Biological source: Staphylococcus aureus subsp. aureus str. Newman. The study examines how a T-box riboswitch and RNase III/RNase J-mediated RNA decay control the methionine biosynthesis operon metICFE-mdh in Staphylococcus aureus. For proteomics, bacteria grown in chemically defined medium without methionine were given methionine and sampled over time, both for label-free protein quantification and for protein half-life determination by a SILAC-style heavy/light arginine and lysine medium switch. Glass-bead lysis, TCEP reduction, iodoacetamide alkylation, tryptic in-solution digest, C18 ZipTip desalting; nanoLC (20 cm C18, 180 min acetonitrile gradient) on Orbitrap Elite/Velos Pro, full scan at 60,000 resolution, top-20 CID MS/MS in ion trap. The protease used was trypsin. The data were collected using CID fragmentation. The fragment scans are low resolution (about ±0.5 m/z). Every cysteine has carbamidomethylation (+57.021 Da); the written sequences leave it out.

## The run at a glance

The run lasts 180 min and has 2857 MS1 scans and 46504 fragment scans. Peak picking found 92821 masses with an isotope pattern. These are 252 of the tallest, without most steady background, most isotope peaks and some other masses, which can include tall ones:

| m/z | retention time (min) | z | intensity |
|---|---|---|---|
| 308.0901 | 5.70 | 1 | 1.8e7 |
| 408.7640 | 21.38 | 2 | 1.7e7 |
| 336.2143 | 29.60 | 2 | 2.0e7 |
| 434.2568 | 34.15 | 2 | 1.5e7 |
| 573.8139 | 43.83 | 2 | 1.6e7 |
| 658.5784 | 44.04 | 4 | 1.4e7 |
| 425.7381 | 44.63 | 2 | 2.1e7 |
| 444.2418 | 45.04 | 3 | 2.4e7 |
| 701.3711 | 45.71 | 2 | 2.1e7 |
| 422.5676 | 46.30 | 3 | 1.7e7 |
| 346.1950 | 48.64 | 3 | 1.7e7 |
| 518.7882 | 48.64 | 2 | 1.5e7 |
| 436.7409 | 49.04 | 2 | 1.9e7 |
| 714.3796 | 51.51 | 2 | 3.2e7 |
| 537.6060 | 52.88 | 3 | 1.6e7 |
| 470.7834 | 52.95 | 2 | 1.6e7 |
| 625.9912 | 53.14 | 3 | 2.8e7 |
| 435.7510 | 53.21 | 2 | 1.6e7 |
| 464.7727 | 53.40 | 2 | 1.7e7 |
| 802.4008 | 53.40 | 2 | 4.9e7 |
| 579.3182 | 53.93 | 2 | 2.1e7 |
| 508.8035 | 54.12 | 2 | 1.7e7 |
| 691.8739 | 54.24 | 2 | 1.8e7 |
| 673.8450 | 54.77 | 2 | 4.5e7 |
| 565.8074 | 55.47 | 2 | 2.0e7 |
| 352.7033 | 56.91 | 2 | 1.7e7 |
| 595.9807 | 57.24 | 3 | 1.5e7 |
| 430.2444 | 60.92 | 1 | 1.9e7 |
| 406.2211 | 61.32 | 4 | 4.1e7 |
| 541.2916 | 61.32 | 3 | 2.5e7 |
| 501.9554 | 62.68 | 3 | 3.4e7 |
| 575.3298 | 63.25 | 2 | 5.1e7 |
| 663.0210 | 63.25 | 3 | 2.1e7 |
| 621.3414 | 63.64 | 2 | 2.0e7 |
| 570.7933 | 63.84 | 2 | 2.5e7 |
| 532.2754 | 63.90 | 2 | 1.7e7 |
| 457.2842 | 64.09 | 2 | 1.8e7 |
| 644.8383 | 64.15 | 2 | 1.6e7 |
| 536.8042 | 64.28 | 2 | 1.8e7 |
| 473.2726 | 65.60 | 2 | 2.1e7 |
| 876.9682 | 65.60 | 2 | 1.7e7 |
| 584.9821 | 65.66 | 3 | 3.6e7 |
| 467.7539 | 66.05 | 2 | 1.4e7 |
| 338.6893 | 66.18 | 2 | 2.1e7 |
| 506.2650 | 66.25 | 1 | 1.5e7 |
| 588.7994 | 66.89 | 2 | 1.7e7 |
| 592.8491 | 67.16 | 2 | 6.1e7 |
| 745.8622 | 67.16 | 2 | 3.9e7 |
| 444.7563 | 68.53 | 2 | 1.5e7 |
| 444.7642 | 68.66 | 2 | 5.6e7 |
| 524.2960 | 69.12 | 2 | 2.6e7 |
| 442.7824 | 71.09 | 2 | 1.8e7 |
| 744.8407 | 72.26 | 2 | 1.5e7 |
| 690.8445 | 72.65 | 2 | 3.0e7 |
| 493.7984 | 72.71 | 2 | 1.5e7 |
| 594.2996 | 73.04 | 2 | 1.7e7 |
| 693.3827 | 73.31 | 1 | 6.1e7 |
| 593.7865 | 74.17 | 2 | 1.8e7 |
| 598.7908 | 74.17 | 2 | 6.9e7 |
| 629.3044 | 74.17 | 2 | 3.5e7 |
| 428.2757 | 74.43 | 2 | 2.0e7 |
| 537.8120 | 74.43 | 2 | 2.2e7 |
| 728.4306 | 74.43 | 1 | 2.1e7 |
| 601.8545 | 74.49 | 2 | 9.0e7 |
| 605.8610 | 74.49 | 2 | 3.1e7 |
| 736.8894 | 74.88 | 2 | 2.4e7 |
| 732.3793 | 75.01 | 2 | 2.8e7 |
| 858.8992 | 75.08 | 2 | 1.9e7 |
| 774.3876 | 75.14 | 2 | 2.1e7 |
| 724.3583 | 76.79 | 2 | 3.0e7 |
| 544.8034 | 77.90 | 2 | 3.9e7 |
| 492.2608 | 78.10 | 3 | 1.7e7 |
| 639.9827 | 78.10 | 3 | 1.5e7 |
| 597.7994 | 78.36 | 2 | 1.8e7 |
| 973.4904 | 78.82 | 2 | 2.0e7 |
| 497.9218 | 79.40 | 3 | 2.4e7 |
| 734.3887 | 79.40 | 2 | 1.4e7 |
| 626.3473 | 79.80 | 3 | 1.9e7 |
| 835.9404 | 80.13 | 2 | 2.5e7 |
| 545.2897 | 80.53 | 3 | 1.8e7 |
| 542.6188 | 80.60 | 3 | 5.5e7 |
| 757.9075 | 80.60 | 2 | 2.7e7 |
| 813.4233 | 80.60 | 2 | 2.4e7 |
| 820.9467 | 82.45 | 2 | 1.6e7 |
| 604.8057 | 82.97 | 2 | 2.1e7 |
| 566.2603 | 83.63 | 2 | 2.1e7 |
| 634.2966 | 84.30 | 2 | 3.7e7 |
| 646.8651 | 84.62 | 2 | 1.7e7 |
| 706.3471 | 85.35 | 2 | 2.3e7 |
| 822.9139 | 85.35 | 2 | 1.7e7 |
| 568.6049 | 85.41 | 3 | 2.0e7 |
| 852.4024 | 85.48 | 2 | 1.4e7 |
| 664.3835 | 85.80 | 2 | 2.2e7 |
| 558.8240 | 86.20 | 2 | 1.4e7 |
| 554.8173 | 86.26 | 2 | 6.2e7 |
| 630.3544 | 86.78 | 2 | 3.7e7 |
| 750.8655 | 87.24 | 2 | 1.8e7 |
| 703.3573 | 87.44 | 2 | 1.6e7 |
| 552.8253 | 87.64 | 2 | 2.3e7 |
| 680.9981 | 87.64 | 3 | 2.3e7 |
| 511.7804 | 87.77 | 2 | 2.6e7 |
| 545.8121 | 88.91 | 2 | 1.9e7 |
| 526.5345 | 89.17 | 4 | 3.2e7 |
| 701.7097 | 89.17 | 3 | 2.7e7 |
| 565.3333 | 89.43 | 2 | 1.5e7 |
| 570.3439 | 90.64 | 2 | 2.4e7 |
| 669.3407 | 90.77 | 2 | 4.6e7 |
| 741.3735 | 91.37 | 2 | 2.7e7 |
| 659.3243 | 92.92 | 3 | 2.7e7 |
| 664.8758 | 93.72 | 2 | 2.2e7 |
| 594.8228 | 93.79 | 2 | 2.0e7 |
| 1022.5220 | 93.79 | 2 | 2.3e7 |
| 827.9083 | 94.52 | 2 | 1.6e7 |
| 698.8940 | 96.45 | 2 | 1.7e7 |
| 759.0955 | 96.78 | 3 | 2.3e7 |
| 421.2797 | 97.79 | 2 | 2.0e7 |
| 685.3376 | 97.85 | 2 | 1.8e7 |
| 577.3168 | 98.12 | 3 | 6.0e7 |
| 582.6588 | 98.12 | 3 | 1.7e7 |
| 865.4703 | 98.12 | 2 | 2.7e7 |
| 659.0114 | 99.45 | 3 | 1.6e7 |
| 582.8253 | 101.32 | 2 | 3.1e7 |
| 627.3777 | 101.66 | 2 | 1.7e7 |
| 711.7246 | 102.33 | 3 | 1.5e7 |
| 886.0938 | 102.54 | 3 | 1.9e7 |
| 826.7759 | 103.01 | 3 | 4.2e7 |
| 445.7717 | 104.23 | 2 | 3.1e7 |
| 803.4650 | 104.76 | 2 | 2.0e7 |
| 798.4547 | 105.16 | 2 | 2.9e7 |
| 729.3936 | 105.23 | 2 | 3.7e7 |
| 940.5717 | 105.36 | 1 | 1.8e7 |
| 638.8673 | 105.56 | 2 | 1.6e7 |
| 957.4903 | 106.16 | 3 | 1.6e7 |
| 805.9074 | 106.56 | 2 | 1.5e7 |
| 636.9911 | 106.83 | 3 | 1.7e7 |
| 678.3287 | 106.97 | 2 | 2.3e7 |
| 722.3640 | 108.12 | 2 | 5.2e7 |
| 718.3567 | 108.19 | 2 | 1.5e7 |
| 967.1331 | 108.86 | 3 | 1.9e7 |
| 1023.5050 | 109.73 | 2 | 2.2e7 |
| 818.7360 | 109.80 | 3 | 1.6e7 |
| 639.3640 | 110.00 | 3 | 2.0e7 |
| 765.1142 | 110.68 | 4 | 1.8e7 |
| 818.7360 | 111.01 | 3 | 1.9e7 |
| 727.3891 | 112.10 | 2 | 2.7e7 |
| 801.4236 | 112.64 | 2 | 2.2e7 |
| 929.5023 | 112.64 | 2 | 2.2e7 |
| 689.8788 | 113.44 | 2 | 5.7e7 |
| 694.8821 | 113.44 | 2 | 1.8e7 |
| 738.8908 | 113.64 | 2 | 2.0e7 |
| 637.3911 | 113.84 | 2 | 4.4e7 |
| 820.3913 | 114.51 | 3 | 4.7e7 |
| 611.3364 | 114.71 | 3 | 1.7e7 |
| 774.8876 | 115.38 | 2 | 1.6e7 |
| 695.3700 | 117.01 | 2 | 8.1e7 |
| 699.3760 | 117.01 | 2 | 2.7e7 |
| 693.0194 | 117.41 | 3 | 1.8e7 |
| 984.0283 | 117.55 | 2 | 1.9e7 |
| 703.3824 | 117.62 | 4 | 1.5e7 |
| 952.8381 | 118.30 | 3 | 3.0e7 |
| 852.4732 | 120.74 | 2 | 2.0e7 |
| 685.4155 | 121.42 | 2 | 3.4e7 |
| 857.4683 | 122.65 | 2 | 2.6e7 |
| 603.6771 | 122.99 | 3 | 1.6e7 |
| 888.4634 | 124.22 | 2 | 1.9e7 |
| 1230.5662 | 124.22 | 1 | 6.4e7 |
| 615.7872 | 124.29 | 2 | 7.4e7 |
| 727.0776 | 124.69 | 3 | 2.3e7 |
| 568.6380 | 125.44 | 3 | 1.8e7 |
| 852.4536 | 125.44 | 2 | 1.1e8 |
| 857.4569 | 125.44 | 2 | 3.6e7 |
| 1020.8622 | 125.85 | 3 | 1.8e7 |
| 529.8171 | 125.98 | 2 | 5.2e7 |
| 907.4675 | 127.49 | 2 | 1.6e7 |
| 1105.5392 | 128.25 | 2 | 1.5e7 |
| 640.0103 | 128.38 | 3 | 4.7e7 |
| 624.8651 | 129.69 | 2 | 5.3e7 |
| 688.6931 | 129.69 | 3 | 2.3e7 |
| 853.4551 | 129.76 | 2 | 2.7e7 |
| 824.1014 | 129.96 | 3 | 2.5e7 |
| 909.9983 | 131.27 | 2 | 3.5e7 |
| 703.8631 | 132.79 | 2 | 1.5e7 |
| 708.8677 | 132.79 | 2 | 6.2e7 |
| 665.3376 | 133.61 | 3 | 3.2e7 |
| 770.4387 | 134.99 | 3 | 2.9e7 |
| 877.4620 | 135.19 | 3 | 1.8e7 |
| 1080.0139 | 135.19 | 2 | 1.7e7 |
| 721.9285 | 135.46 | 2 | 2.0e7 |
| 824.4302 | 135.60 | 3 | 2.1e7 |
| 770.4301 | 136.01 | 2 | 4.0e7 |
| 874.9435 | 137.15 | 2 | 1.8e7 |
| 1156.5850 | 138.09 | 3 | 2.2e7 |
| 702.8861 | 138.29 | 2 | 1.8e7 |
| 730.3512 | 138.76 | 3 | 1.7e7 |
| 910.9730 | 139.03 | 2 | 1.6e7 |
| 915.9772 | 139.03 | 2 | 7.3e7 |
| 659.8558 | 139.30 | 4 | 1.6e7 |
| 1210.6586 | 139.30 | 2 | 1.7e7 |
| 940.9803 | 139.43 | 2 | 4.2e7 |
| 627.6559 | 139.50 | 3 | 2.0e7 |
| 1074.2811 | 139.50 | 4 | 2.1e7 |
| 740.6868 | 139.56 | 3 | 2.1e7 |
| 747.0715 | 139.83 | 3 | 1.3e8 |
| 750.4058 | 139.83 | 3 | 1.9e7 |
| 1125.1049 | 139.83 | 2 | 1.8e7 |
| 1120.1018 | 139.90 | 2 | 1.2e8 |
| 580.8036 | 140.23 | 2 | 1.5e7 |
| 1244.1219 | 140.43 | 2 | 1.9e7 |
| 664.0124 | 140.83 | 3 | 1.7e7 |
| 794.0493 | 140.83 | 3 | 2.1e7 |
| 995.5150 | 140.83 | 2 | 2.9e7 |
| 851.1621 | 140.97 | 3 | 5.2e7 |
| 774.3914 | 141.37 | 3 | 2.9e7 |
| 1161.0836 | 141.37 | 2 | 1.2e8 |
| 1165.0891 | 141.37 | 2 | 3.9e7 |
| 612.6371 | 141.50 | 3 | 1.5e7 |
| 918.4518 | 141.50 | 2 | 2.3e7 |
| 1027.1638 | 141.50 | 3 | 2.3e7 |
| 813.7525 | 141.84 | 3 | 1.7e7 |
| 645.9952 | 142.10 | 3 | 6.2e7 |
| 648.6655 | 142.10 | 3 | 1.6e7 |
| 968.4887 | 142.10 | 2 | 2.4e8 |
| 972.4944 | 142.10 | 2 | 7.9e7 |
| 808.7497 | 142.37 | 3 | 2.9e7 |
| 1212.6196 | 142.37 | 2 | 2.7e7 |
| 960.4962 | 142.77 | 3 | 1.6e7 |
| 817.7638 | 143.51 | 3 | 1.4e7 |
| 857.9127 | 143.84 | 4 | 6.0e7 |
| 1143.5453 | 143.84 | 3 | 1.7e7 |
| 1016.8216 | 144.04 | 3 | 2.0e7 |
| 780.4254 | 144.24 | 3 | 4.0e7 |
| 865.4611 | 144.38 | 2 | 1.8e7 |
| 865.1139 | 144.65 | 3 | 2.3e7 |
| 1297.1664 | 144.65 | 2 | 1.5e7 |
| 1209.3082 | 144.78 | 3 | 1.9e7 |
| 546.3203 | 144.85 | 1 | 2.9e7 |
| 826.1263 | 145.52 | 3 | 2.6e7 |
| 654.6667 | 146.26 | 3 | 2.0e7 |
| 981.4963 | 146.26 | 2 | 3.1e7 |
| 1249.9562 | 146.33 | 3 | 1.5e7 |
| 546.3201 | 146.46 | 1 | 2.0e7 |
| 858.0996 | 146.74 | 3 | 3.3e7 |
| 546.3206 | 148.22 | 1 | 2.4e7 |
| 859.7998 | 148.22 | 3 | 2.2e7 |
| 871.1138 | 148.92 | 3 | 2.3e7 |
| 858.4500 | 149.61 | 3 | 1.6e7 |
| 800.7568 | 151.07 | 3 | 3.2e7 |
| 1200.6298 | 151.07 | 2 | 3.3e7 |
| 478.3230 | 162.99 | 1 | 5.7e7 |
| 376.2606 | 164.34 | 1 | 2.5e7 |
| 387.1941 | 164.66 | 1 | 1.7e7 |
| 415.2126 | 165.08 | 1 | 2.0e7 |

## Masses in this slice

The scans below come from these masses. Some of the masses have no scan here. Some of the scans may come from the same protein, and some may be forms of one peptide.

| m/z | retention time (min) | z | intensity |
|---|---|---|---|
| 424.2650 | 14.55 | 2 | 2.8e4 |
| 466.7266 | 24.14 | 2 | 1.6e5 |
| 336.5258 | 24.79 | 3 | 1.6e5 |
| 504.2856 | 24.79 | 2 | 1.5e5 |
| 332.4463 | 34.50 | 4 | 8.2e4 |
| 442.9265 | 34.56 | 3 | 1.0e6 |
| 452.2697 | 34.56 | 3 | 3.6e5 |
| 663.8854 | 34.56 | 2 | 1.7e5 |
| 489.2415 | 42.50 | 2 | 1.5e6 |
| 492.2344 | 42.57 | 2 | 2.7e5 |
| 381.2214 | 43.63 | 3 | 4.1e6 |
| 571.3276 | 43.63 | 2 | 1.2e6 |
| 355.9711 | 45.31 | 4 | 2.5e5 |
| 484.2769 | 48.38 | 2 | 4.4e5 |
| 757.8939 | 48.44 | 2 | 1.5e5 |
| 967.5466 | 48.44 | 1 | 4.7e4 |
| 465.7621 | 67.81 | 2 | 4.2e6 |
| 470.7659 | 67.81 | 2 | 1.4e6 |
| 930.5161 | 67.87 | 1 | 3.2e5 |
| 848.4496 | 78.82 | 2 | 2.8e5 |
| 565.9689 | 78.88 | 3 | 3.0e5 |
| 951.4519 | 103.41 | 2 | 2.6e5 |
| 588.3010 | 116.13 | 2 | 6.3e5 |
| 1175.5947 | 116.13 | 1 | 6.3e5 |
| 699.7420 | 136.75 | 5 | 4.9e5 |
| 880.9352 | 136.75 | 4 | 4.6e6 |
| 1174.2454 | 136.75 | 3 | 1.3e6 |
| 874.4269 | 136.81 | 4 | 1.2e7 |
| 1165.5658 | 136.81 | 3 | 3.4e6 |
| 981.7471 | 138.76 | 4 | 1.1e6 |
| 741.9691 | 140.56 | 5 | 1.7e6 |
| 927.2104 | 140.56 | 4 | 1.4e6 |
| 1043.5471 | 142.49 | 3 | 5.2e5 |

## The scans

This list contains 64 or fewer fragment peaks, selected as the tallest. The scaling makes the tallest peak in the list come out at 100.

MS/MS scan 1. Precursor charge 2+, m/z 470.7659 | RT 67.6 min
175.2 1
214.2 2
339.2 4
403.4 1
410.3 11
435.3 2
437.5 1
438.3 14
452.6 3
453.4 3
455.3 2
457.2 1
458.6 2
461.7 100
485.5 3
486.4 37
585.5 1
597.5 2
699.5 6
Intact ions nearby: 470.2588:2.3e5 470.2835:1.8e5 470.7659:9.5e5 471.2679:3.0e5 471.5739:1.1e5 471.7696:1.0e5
Best hit: QINVPGFR(+10)
How sure: medium, 80%
Peak identities:
y4 486.4
y6 699.5
b4 455.3
b3-17 339.2
b4-17 438.3
precursor-18^2+ 461.7

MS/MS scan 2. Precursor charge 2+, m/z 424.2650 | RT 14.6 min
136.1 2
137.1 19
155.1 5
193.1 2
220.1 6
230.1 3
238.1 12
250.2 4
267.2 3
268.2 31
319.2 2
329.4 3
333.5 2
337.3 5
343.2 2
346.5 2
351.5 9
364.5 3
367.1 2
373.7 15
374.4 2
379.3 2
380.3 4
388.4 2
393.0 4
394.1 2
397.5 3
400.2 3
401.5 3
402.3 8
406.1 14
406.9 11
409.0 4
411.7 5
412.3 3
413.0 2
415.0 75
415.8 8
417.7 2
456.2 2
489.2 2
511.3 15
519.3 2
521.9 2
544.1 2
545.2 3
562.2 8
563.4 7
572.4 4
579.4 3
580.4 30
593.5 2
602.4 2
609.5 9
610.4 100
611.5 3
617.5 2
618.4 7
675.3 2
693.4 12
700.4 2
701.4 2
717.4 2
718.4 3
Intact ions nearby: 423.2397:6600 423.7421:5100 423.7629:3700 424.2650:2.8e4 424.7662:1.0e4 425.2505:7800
Best hit: TK(+8)VNEIK(+8)
How sure: high, 99%
Peak identities:
y1 155.1
y2 268.2
y4 511.3
y5 610.4
y6^2+ 373.7
b2 238.1
b3 337.3
b5 580.4
b6 693.4
y1-18 137.1
y3-18 379.3
y3-17 380.3
b2-18 220.1
b3-18 319.2
precursor-18^2+ 415.0
y5 isotope 611.5

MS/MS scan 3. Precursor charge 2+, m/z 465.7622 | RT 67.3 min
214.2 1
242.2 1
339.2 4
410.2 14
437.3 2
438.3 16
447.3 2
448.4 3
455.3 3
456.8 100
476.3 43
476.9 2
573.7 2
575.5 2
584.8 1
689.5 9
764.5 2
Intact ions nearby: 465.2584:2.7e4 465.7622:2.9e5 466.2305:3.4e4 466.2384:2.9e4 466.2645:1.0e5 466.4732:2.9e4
Best hit: QINVPGFR
How sure: fairly high, 90%
Peak identities:
y4 476.3
y6 689.5
b2 242.2
b4 455.3
b3-17 339.2
b4-17 438.3
a2 214.2
precursor-18^2+ 456.8

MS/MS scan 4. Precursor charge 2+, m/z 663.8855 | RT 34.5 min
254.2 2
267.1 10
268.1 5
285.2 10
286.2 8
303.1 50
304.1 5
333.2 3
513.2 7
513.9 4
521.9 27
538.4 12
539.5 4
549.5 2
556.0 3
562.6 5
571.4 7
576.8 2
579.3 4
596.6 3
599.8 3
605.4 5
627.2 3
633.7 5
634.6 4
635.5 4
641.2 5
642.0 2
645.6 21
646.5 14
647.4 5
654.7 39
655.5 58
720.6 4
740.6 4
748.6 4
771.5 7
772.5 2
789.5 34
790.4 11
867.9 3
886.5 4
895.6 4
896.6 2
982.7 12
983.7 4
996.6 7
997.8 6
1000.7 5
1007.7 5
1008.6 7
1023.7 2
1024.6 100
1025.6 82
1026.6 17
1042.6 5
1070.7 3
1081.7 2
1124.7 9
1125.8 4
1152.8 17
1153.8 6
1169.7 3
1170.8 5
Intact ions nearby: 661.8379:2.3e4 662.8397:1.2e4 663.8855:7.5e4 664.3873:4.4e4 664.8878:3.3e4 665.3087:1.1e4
Best hit: GKVPRPIFEQR
How sure: high, 99%
Peak identities:
y2 303.1
y4 579.3
y6 789.5
y8 1042.6
y8^2+ 521.9
b3 285.2
b5 538.4
b7 748.6
b8 895.6
b9 1024.6
b10 1152.8
y6-18 771.5
b3-18 267.1
b9-17 1007.7
y9-17 or a10 1124.7
precursor-18^2+ 654.7
b5 isotope 539.5
y6 isotope 790.4
b8 isotope 896.6
b9 isotope 1025.6
b10 isotope 1153.8

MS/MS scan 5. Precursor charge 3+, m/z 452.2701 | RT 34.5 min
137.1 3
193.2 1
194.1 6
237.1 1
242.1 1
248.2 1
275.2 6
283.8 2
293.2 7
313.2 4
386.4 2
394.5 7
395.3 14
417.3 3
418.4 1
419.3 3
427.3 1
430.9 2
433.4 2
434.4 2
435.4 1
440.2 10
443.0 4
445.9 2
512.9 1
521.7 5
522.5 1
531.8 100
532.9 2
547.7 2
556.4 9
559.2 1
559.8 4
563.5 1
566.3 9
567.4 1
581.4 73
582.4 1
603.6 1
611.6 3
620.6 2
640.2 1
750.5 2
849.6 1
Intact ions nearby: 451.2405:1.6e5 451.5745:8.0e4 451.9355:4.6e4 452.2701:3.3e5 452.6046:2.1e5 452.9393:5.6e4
Best hit: GK(+8)VPR(+10)PIFEQR(+10)
How sure: medium, 75%
Peak identities:
y2 313.2
y8^2+ 531.8
y9^2+ 581.4
b2 194.1
b3 293.2
b5 556.4
b9^2+ 521.7
b3-18 275.2

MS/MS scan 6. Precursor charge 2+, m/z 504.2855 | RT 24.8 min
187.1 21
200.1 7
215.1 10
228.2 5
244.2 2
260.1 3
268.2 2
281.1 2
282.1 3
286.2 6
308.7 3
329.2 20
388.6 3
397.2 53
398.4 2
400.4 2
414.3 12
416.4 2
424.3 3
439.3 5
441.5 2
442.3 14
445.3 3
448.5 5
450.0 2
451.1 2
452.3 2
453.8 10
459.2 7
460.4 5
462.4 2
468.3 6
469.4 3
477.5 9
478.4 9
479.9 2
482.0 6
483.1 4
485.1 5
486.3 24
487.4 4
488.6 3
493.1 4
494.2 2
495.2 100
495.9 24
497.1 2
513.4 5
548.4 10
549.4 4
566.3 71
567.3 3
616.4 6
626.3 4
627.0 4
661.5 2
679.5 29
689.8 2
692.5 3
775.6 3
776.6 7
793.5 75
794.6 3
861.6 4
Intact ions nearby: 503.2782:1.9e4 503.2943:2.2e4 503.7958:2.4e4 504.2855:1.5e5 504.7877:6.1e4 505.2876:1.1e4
Best hit: TLNIAPNHK
How sure: high, 99%
Peak identities:
y5 566.3
y6 679.5
y7 793.5
y7^2+ 397.2
y8^2+ 453.8
b2 215.1
b3 329.2
b4 442.3
b5 513.4
b8 861.6
b4-18 424.3
a2 187.1
a4 414.3
y5 isotope 567.3
y7 isotope 794.6

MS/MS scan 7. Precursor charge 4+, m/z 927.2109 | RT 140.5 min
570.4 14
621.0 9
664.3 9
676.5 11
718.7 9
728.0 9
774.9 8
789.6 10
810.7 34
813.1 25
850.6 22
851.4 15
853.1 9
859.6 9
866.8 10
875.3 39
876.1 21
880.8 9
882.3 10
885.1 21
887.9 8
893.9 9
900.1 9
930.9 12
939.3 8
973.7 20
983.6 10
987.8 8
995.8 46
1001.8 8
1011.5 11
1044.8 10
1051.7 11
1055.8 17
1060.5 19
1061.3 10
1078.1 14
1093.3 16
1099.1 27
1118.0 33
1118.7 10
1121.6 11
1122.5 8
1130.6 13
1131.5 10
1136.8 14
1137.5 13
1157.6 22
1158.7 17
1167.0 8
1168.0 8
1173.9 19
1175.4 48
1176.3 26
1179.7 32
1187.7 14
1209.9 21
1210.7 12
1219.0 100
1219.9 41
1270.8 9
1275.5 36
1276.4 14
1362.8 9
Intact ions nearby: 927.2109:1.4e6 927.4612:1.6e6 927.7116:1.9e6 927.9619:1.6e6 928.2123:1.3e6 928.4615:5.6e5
Best hit: GLEIEKQETELSDDELQEAIDHSLGHLAEMVVK
How sure: high, 99%
Peak identities:
y6 676.5
y7 789.6
y9 983.6
y15^2+ 810.7
y16^2+ 875.3
y17^2+ 939.3
y18^2+ 995.8
y20^2+ 1118.0
y21^2+ 1175.4
y22^2+ 1219.0
y23^2+ 1275.5
y31^3+ 1179.7
b10 1157.6
b11 1270.8
y21-17^2+ 1167.0
b10 isotope 1158.7

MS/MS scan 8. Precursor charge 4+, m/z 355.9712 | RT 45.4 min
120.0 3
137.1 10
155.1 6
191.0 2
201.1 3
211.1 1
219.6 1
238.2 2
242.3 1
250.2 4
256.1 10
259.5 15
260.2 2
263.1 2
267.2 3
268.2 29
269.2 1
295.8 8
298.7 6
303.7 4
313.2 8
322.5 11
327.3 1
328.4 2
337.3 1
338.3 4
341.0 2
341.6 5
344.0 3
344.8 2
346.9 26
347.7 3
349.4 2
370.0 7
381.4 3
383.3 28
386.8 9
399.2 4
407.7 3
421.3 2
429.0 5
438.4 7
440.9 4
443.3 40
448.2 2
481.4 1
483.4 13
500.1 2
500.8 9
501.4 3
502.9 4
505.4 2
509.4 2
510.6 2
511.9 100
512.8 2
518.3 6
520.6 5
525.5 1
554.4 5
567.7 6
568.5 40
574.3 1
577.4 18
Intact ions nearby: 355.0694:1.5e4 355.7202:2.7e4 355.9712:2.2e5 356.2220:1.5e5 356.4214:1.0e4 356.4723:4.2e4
Best hit: K(+8)HFDLR(+10)PAGIIK(+8)
How sure: high, 99%
Peak identities:
y1 155.1
y2 268.2
y3 381.4
y4 438.4
y5 509.4
y6^2+ 303.7
y7^2+ 386.8
y8^2+ 443.3
y9^2+ 500.8
y10^3+ 383.3
b10^2+ 577.4
y1-18 137.1
b2-18 256.1
b4-18 518.3
b8-18^2+ 483.4
b9-18^2+ 511.9
b10-18^2+ 568.5
imm(F) 120.0

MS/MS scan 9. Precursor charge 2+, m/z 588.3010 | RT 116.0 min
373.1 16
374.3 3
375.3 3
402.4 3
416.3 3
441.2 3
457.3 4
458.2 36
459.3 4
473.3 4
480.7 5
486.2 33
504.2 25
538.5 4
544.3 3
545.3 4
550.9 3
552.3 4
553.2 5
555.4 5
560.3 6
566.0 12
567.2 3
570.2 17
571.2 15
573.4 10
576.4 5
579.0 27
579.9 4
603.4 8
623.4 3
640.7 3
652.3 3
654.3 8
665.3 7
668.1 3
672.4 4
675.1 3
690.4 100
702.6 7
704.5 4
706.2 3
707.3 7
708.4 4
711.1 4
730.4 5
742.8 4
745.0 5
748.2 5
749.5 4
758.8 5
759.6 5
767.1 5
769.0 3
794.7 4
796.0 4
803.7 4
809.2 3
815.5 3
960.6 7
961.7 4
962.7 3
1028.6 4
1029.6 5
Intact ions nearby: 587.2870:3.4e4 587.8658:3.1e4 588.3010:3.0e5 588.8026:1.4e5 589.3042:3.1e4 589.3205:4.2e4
Best hit: (pyro)-QFNISVEDIK
How sure: high, 99%
Peak identities:
y4 504.2
y5 603.4
y6 690.4
b3 373.1
b4 486.2
b5 573.4
b9 1029.6
b6-18 654.3
a4 458.2
precursor-18^2+ 579.0
b3 isotope 374.3

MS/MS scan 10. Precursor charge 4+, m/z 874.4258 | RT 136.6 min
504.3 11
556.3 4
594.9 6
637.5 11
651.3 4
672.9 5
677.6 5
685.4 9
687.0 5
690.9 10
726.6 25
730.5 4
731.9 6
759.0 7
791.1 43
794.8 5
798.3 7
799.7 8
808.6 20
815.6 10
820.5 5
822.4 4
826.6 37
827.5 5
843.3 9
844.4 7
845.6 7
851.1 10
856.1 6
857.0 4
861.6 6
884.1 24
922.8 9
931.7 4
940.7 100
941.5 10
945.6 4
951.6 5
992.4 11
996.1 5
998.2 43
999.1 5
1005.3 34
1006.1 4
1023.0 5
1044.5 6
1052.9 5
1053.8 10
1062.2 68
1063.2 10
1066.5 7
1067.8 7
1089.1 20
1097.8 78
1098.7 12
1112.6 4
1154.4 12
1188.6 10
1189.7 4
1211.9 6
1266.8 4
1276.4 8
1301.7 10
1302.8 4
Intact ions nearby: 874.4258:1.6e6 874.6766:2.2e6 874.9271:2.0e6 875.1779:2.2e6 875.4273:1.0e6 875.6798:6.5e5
Best hit: FKEVPELTDEIANELDAEANTVDEYKENLR
How sure: high, 99%
Peak identities:
y6 822.4
y7 951.6
y8 1066.5
y10 1266.8
y11^2+ 690.9
y13^2+ 791.1
y14^2+ 826.6
y15^2+ 884.1
y16^2+ 940.7
y17^2+ 1005.3
y18^2+ 1062.2
y19^2+ 1097.8
y20^2+ 1154.4
y22^2+ 1276.4
y22^3+ 851.1
y26^3+ 998.2
b4 504.3
b6 730.5
b7 843.3
b10 1188.6
b11 1301.7
b14^2+ 808.6
b16^2+ or y24^3+ 922.8
b10 isotope 1189.7
b11 isotope 1302.8

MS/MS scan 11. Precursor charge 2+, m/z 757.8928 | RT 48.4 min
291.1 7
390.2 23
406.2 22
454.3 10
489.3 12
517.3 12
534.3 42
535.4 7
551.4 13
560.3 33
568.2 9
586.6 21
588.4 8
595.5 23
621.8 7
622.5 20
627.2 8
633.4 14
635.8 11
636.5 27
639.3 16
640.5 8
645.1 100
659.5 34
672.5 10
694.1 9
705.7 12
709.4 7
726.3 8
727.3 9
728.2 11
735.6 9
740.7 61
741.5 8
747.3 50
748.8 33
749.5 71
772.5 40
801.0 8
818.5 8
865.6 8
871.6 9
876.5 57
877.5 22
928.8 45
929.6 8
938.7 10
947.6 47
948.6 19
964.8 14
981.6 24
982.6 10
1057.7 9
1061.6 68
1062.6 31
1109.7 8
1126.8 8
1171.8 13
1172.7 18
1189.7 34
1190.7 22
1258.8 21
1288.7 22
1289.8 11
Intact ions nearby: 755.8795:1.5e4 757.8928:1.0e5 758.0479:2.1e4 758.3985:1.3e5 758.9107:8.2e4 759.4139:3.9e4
Best hit: LIVQNAENVQDGSK
How sure: high, 99%
Peak identities:
y3 291.1
y4 406.2
y5 534.3
y6 633.4
y7 747.3
y8 876.5
y9 947.6
y10 1061.6
y11 1189.7
y11^2+ 595.5
y12 1288.7
y12^2+ 645.1
b4 454.3
b9 981.6
b10 1109.7
y5-17 517.3
b5-17 551.4
b6-17 622.5
b8-17 865.6
precursor-18^2+ 748.8
y5 isotope 535.4
y8 isotope 877.5
y9 isotope 948.6
b9 isotope 982.6
y10 isotope 1062.6
y11 isotope 1190.7
y12 isotope 1289.8

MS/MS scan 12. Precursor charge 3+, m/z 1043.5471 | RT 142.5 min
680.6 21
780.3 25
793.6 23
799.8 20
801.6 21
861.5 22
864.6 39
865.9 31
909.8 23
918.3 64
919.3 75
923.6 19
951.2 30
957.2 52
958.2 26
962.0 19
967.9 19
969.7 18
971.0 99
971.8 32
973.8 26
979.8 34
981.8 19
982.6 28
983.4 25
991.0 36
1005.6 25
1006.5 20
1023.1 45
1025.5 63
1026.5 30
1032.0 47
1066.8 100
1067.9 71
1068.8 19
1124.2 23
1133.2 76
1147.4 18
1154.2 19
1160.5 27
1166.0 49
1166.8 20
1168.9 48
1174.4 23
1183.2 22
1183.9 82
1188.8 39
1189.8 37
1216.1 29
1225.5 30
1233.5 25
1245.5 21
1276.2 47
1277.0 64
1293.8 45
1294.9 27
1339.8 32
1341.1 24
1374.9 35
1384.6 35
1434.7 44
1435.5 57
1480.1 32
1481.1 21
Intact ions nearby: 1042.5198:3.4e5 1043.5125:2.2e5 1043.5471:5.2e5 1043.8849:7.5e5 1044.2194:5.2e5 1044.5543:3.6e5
Best hit: LFTSESVTEGHPDK(+8)IADQVSDAILDAILK(+8)
How sure: high, 99%
Peak identities:
y6 680.6
y7 793.6
y8 864.6
y9 979.8
y10 1066.8
y11 1166.0
y12 1293.8
y14 1480.1
y18^2+ 971.0
y22^2+ 1183.2
y24^2+ 1276.2
y25^2+ 1341.1
y26^2+ 1384.6
y26^3+ 923.6
y27^2+ 1434.7
y27^3+ 957.2
b11 1188.8
b18^2+ 982.6
b19^2+ 1032.0
b22^2+ 1168.9
b23^2+ 1225.5
b26^2+ 1374.9
b17-18^2+ 909.8
b18-18^2+ 973.8
y10 isotope 1067.9
y11 isotope 1166.8
y12 isotope 1294.9
y14 isotope 1481.1

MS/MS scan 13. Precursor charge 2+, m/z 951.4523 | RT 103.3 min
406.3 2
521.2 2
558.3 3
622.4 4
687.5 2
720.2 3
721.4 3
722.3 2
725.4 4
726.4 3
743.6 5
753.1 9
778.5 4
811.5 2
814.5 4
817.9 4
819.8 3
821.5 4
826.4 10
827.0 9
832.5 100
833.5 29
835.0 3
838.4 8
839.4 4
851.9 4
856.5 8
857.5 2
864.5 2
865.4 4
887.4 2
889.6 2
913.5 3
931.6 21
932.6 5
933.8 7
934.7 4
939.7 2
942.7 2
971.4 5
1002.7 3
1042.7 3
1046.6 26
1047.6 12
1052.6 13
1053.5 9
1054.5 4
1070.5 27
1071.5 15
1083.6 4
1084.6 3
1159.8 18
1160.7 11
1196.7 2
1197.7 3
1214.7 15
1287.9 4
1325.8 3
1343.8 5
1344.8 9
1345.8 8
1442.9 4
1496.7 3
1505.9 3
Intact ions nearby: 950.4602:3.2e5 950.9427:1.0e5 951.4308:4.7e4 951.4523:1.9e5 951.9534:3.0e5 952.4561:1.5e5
Best hit: SYFCGQLDVPLTDTGTK
How sure: high, 99%
Peak identities:
y4 406.3
y5 521.2
y6 622.4
y8 832.5
y9 931.6
y10 1046.6
y11 1159.8
y12 1287.9
y13 1344.8
y14^2+ 753.1
y15^2+ 826.4
b4 558.3
b7 856.5
b8 971.4
b9 1070.5
b13 1496.7
y8-18 814.5
y9-18 913.5
b6-18 725.4
b7-18 838.4
b9-18 1052.6
precursor-18^2+ 942.7
y8 isotope 833.5
b7 isotope 857.5
y9 isotope 932.6
y10 isotope 1047.6
b9 isotope 1071.5
y11 isotope 1160.7
y13 isotope 1345.8

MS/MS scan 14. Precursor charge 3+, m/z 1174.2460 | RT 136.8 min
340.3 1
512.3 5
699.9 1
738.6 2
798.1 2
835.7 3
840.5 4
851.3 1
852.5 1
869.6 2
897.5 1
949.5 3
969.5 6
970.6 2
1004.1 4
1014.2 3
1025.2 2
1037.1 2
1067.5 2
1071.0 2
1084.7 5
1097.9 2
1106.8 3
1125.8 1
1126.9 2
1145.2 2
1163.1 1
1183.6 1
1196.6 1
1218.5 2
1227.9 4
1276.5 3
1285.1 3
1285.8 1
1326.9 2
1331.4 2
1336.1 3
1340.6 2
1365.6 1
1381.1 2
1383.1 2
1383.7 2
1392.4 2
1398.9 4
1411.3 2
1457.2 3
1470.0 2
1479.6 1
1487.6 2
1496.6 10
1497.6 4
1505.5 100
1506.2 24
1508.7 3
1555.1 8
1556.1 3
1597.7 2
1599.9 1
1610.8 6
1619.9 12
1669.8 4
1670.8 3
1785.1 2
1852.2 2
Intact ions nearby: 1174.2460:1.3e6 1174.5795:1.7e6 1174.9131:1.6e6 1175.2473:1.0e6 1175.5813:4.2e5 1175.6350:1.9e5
Best hit: FK(+8)EVPELTDEIANELDAEANTVDEYK(+8)ENLR(+10)
How sure: high, 99%
Peak identities:
y6 840.5
y7 969.5
y8 1084.7
y11 1398.9
y14 1669.8
y14^2+ 835.7
y16^2+ 949.5
y17^2+ 1014.2
y19^2+ 1106.8
y21^2+ 1227.9
y22^2+ 1285.1
y23^2+ 1336.1
y26^2+ 1505.5
y26^3+ 1004.1
y27^2+ 1555.1
b4 512.3
y23-18^2+ 1326.9
y26-18^2+ or y26-17^2+ 1496.6
y7 isotope 970.6
y14 isotope 1670.8

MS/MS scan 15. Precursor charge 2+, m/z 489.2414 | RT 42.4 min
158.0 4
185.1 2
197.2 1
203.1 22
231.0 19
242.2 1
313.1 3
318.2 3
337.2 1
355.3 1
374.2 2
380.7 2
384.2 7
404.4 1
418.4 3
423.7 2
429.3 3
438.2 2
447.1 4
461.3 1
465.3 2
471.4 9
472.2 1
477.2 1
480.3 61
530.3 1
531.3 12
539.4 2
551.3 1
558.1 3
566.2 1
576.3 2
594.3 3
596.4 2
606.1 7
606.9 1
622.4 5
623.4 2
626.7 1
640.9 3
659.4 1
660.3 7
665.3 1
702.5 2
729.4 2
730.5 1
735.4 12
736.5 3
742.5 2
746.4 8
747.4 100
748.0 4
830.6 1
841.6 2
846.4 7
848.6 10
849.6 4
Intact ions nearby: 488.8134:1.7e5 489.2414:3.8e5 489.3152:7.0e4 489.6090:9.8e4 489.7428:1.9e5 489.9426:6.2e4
Best hit: MVSEFAQR(+10)
How sure: high, 99%
Peak identities:
y2 313.1
y3 384.2
y4 531.3
y5 660.3
y6 747.4
y6^2+ 374.2
y7 846.4
b2 231.0
b3 318.2
b4 447.1
b5 594.3
b4-18 429.3
b5-18 576.3
a2 203.1
precursor-18^2+ 480.3

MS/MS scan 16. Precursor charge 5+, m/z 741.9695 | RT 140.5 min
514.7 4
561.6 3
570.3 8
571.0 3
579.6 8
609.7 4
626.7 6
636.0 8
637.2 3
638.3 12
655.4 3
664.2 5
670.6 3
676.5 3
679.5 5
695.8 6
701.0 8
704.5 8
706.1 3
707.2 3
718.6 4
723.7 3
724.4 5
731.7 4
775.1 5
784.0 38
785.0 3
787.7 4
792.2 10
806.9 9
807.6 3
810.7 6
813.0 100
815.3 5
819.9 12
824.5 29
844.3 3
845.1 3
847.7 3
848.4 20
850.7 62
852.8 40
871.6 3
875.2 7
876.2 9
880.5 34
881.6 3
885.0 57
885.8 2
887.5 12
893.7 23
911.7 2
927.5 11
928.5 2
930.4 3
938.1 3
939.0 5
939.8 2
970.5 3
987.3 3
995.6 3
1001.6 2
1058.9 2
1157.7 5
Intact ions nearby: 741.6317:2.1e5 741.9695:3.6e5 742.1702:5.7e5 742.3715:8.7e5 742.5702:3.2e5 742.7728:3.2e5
The same neutral mass as scan 7, at another charge and at about the same time. Shared peaks include that scan's b10, y6, y17^2+ and y18^2+.
Best hit: GLEIEKQETELSDDELQEAIDHSLGHLAEMVVK
How sure: fairly high, 90%
Peak identities:
y6 676.5
y17^2+ 939.0
y18^2+ 995.6
y21^3+ 784.0
y22^3+ 813.0
y23^3+ 850.7
y24^3+ 893.7
b8 927.5
b10 1157.7
b11^2+ 636.0
b8 isotope 928.5

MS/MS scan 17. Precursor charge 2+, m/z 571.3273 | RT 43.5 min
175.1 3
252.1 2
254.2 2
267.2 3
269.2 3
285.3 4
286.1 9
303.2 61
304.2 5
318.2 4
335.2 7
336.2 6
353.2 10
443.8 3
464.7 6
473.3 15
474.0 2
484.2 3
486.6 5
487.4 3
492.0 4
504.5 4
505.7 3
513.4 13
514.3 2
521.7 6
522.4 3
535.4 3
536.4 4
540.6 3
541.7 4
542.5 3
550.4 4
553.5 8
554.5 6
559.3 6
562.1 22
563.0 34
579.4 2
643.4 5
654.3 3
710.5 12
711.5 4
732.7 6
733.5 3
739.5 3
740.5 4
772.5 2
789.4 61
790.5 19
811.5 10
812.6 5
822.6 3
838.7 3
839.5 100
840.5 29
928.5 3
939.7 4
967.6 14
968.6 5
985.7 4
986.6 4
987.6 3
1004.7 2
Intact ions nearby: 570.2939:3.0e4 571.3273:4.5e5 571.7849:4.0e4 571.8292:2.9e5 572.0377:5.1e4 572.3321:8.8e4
Compared with scan 4, this peptide measures about 185.12 Da lighter. Shared peaks include that scan's y2 and y6. Moved by the same mass: that scan's b5 to 353.2 (b3 here), b8 to 710.5 (b6 here), b9 to 839.5 (b7 here), b10 to 967.6 (b8 here).
Best hit: VPRPIFEQR
How sure: high, 99%
Peak identities:
y1 175.1
y2 303.2
y6 789.4
y7^2+ 473.3
b3 353.2
b6 710.5
b7 839.5
b8 967.6
y2-18 285.3
y2-17 286.1
y6-17 772.5
y7-17 928.5
b3-18 335.2
a7 811.5
b6 isotope 711.5
y6 isotope 790.5
b7 isotope 840.5
b8 isotope 968.6

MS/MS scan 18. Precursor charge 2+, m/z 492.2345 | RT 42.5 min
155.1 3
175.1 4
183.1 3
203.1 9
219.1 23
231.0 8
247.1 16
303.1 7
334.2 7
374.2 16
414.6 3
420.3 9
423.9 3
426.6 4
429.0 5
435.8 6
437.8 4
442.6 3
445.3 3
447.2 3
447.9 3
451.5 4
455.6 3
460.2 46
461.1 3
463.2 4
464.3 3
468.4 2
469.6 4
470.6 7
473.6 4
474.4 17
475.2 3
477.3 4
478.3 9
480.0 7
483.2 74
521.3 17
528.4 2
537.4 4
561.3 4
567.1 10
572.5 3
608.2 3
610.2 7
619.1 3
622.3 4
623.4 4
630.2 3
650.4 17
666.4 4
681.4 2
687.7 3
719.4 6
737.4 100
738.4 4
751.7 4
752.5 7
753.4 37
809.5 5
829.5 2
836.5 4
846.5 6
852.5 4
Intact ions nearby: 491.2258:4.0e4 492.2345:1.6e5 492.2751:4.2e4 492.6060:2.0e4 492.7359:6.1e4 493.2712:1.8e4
Best hit: M(ox)VSEFAQR
How sure: high, 99%
Peak identities:
y1 175.1
y2 303.1
y3 374.2
y4 521.3
y5 650.4
y6 737.4
y7 836.5
b2 247.1
b3 334.2
b4 463.2
b5 610.2
b6 681.4
b7 809.5
y6-18 719.4
b4-18 445.3
a2 219.1
precursor-18^2+ 483.2
y6 isotope 738.4

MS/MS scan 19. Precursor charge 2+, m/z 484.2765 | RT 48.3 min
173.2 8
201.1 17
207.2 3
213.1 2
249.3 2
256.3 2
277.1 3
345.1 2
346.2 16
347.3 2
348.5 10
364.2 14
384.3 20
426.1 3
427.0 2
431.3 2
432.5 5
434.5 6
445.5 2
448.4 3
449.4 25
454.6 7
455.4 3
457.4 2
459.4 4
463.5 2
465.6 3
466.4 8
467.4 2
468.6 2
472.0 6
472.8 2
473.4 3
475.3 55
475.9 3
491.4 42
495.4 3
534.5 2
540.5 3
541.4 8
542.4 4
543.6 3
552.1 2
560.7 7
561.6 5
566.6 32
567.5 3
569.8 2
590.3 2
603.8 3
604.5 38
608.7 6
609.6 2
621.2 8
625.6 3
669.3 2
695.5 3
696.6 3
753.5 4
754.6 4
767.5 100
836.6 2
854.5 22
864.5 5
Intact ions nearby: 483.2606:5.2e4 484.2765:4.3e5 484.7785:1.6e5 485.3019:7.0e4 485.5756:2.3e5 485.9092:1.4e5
Best hit: LSYIGSTVK
How sure: high, 99%
Peak identities:
y5 491.4
y6 604.5
y7 767.5
y7^2+ 384.3
y8 854.5
b2 201.1
b3 364.2
b5 534.5
y5-18 473.4
y8-18 836.6
b3-18 346.2
b4-18 459.4
a2 173.2
a4 449.4
precursor-18^2+ 475.3

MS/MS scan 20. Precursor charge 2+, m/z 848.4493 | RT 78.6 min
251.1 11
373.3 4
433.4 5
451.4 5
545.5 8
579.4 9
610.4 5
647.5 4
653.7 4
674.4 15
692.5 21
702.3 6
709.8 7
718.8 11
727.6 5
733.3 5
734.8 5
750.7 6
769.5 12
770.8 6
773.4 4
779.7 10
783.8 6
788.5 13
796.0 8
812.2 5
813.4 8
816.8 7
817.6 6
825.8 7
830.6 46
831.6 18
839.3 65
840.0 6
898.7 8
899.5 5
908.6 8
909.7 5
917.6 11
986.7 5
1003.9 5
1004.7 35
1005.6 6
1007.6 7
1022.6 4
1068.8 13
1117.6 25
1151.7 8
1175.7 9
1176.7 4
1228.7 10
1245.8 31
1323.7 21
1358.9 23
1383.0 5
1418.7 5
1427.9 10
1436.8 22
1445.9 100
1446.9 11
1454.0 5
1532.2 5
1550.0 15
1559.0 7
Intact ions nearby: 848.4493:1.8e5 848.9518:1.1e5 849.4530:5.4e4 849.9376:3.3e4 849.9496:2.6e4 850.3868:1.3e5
Best hit: HLSIQLSENEGDIIK
How sure: high, 99%
Peak identities:
y3 373.3
y5 545.5
y6 674.4
y7 788.5
y8 917.6
y9 1004.7
y10 1117.6
y11 1245.8
y12 1358.9
y13 1445.9
y14 1559.0
b2 251.1
b4 451.4
b5 579.4
b6 692.5
b8 908.6
b9 1022.6
b10 1151.7
b12 1323.7
b13 1436.8
b14 1550.0
y9-18 986.7
y11-17 1228.7
y13-18 1427.9
b4-18 433.4
b13-18 1418.7
precursor-18^2+ 839.3
b8 isotope 909.7
y13 isotope 1446.9

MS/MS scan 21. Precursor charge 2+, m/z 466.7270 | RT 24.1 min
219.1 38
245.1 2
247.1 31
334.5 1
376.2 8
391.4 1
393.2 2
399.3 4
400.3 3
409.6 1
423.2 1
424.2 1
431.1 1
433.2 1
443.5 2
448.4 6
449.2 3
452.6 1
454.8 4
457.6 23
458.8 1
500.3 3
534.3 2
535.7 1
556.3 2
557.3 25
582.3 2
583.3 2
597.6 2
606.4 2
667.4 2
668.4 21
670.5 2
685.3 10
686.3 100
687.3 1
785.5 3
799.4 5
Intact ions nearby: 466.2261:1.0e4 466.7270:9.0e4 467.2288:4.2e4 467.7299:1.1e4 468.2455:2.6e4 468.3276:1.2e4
Best hit: FVEGTK(+8)ED
How sure: high, 99%
Peak identities:
y3 399.3
y4 500.3
y5 557.3
y6 686.3
y7 785.5
b2 247.1
b3 376.2
b4 433.2
b5 534.3
b7 799.4
y2-18 245.1
y6-18 668.4
a2 219.1
precursor-18^2+ 457.6
y6 isotope 687.3

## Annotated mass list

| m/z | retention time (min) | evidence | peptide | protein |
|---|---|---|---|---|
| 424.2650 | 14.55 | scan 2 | TK(+8)VNEIK(+8) | tig |
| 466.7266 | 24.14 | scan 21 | FVEGTK(+8)ED | tig |
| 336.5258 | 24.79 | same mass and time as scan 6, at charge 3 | TLNIAPNHK | NWMN_0695 (or a close relative) |
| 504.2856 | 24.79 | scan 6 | TLNIAPNHK | NWMN_0695 (or a close relative) |
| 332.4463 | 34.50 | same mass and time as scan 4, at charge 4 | GKVPRPIFEQR | tig |
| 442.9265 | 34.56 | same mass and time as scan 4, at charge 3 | GKVPRPIFEQR | tig |
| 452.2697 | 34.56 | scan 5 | GK(+8)VPR(+10)PIFEQR(+10) (uncertain) | tig, if the peptide is right |
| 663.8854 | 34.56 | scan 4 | GKVPRPIFEQR | tig |
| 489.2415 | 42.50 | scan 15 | MVSEFAQR(+10) | tig |
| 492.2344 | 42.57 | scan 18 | M(ox)VSEFAQR | tig |
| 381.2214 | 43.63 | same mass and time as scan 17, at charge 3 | VPRPIFEQR | tig |
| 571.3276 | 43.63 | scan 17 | VPRPIFEQR | tig |
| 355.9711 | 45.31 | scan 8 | K(+8)HFDLR(+10)PAGIIK(+8) | metK |
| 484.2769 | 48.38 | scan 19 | LSYIGSTVK | NWMN_0695 (or a close relative) |
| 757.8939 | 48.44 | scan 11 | LIVQNAENVQDGSK | NWMN_0695 (or a close relative) |
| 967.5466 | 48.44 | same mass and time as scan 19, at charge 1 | LSYIGSTVK | NWMN_0695 (or a close relative) |
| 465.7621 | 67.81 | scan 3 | QINVPGFR | tig |
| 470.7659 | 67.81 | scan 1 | QINVPGFR(+10) (uncertain) | tig, if the peptide is right |
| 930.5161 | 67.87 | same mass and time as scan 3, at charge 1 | QINVPGFR | tig |
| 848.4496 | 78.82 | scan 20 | HLSIQLSENEGDIIK | NWMN_0695 (or a close relative) |
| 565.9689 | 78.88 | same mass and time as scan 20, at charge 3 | HLSIQLSENEGDIIK | NWMN_0695 (or a close relative) |
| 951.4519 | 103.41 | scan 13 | SYFCGQLDVPLTDTGTK | phosphoglycerate mutase (2,3-diphosphoglycerate-dependent) (A0A0H3K6X8) |
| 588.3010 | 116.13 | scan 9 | (pyro)-QFNISVEDIK | tig |
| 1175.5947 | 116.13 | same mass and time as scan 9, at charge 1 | (pyro)-QFNISVEDIK | tig |
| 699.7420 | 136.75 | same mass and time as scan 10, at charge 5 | FKEVPELTDEIANELDAEANTVDEYKENLR | tig |
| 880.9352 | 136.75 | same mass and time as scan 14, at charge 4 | FK(+8)EVPELTDEIANELDAEANTVDEYK(+8)ENLR(+10) | tig |
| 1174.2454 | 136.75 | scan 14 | FK(+8)EVPELTDEIANELDAEANTVDEYK(+8)ENLR(+10) | tig |
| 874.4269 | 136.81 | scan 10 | FKEVPELTDEIANELDAEANTVDEYKENLR | tig |
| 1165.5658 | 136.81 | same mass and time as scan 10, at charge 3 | FKEVPELTDEIANELDAEANTVDEYKENLR | tig |
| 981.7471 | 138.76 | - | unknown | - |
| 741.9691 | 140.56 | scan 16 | GLEIEKQETELSDDELQEAIDHSLGHLAEMVVK | tig |
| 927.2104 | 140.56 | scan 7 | GLEIEKQETELSDDELQEAIDHSLGHLAEMVVK | tig |
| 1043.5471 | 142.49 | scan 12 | LFTSESVTEGHPDK(+8)IADQVSDAILDAILK(+8) | metK |

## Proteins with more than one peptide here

- Scans 2, 3, 4, 7, 9, 10, 14, 15, 16, 17, 18 and 21: 9 peptides of Trigger factor (tig, P66934). These scans cover residues 38-45, 47-57, 123-155, 237-273, 316-323, 389-398 and 426-433 of its 433 residues. Scans 1 and 5 may belong here too.
- Scans 6, 11, 19 and 20: 4 peptides of Putative lipid kinase NWMN_0695 (NWMN_0695, A6QF35). These scans cover residues 38-52, 108-116, 148-161 and 167-175 of its 305 residues. Each could also come from a close relative.
- Scans 8 and 12: 2 peptides of S-adenosylmethionine synthase (metK, A6QHX0). These scans cover residues 7-35 and 345-356 of its 397 residues.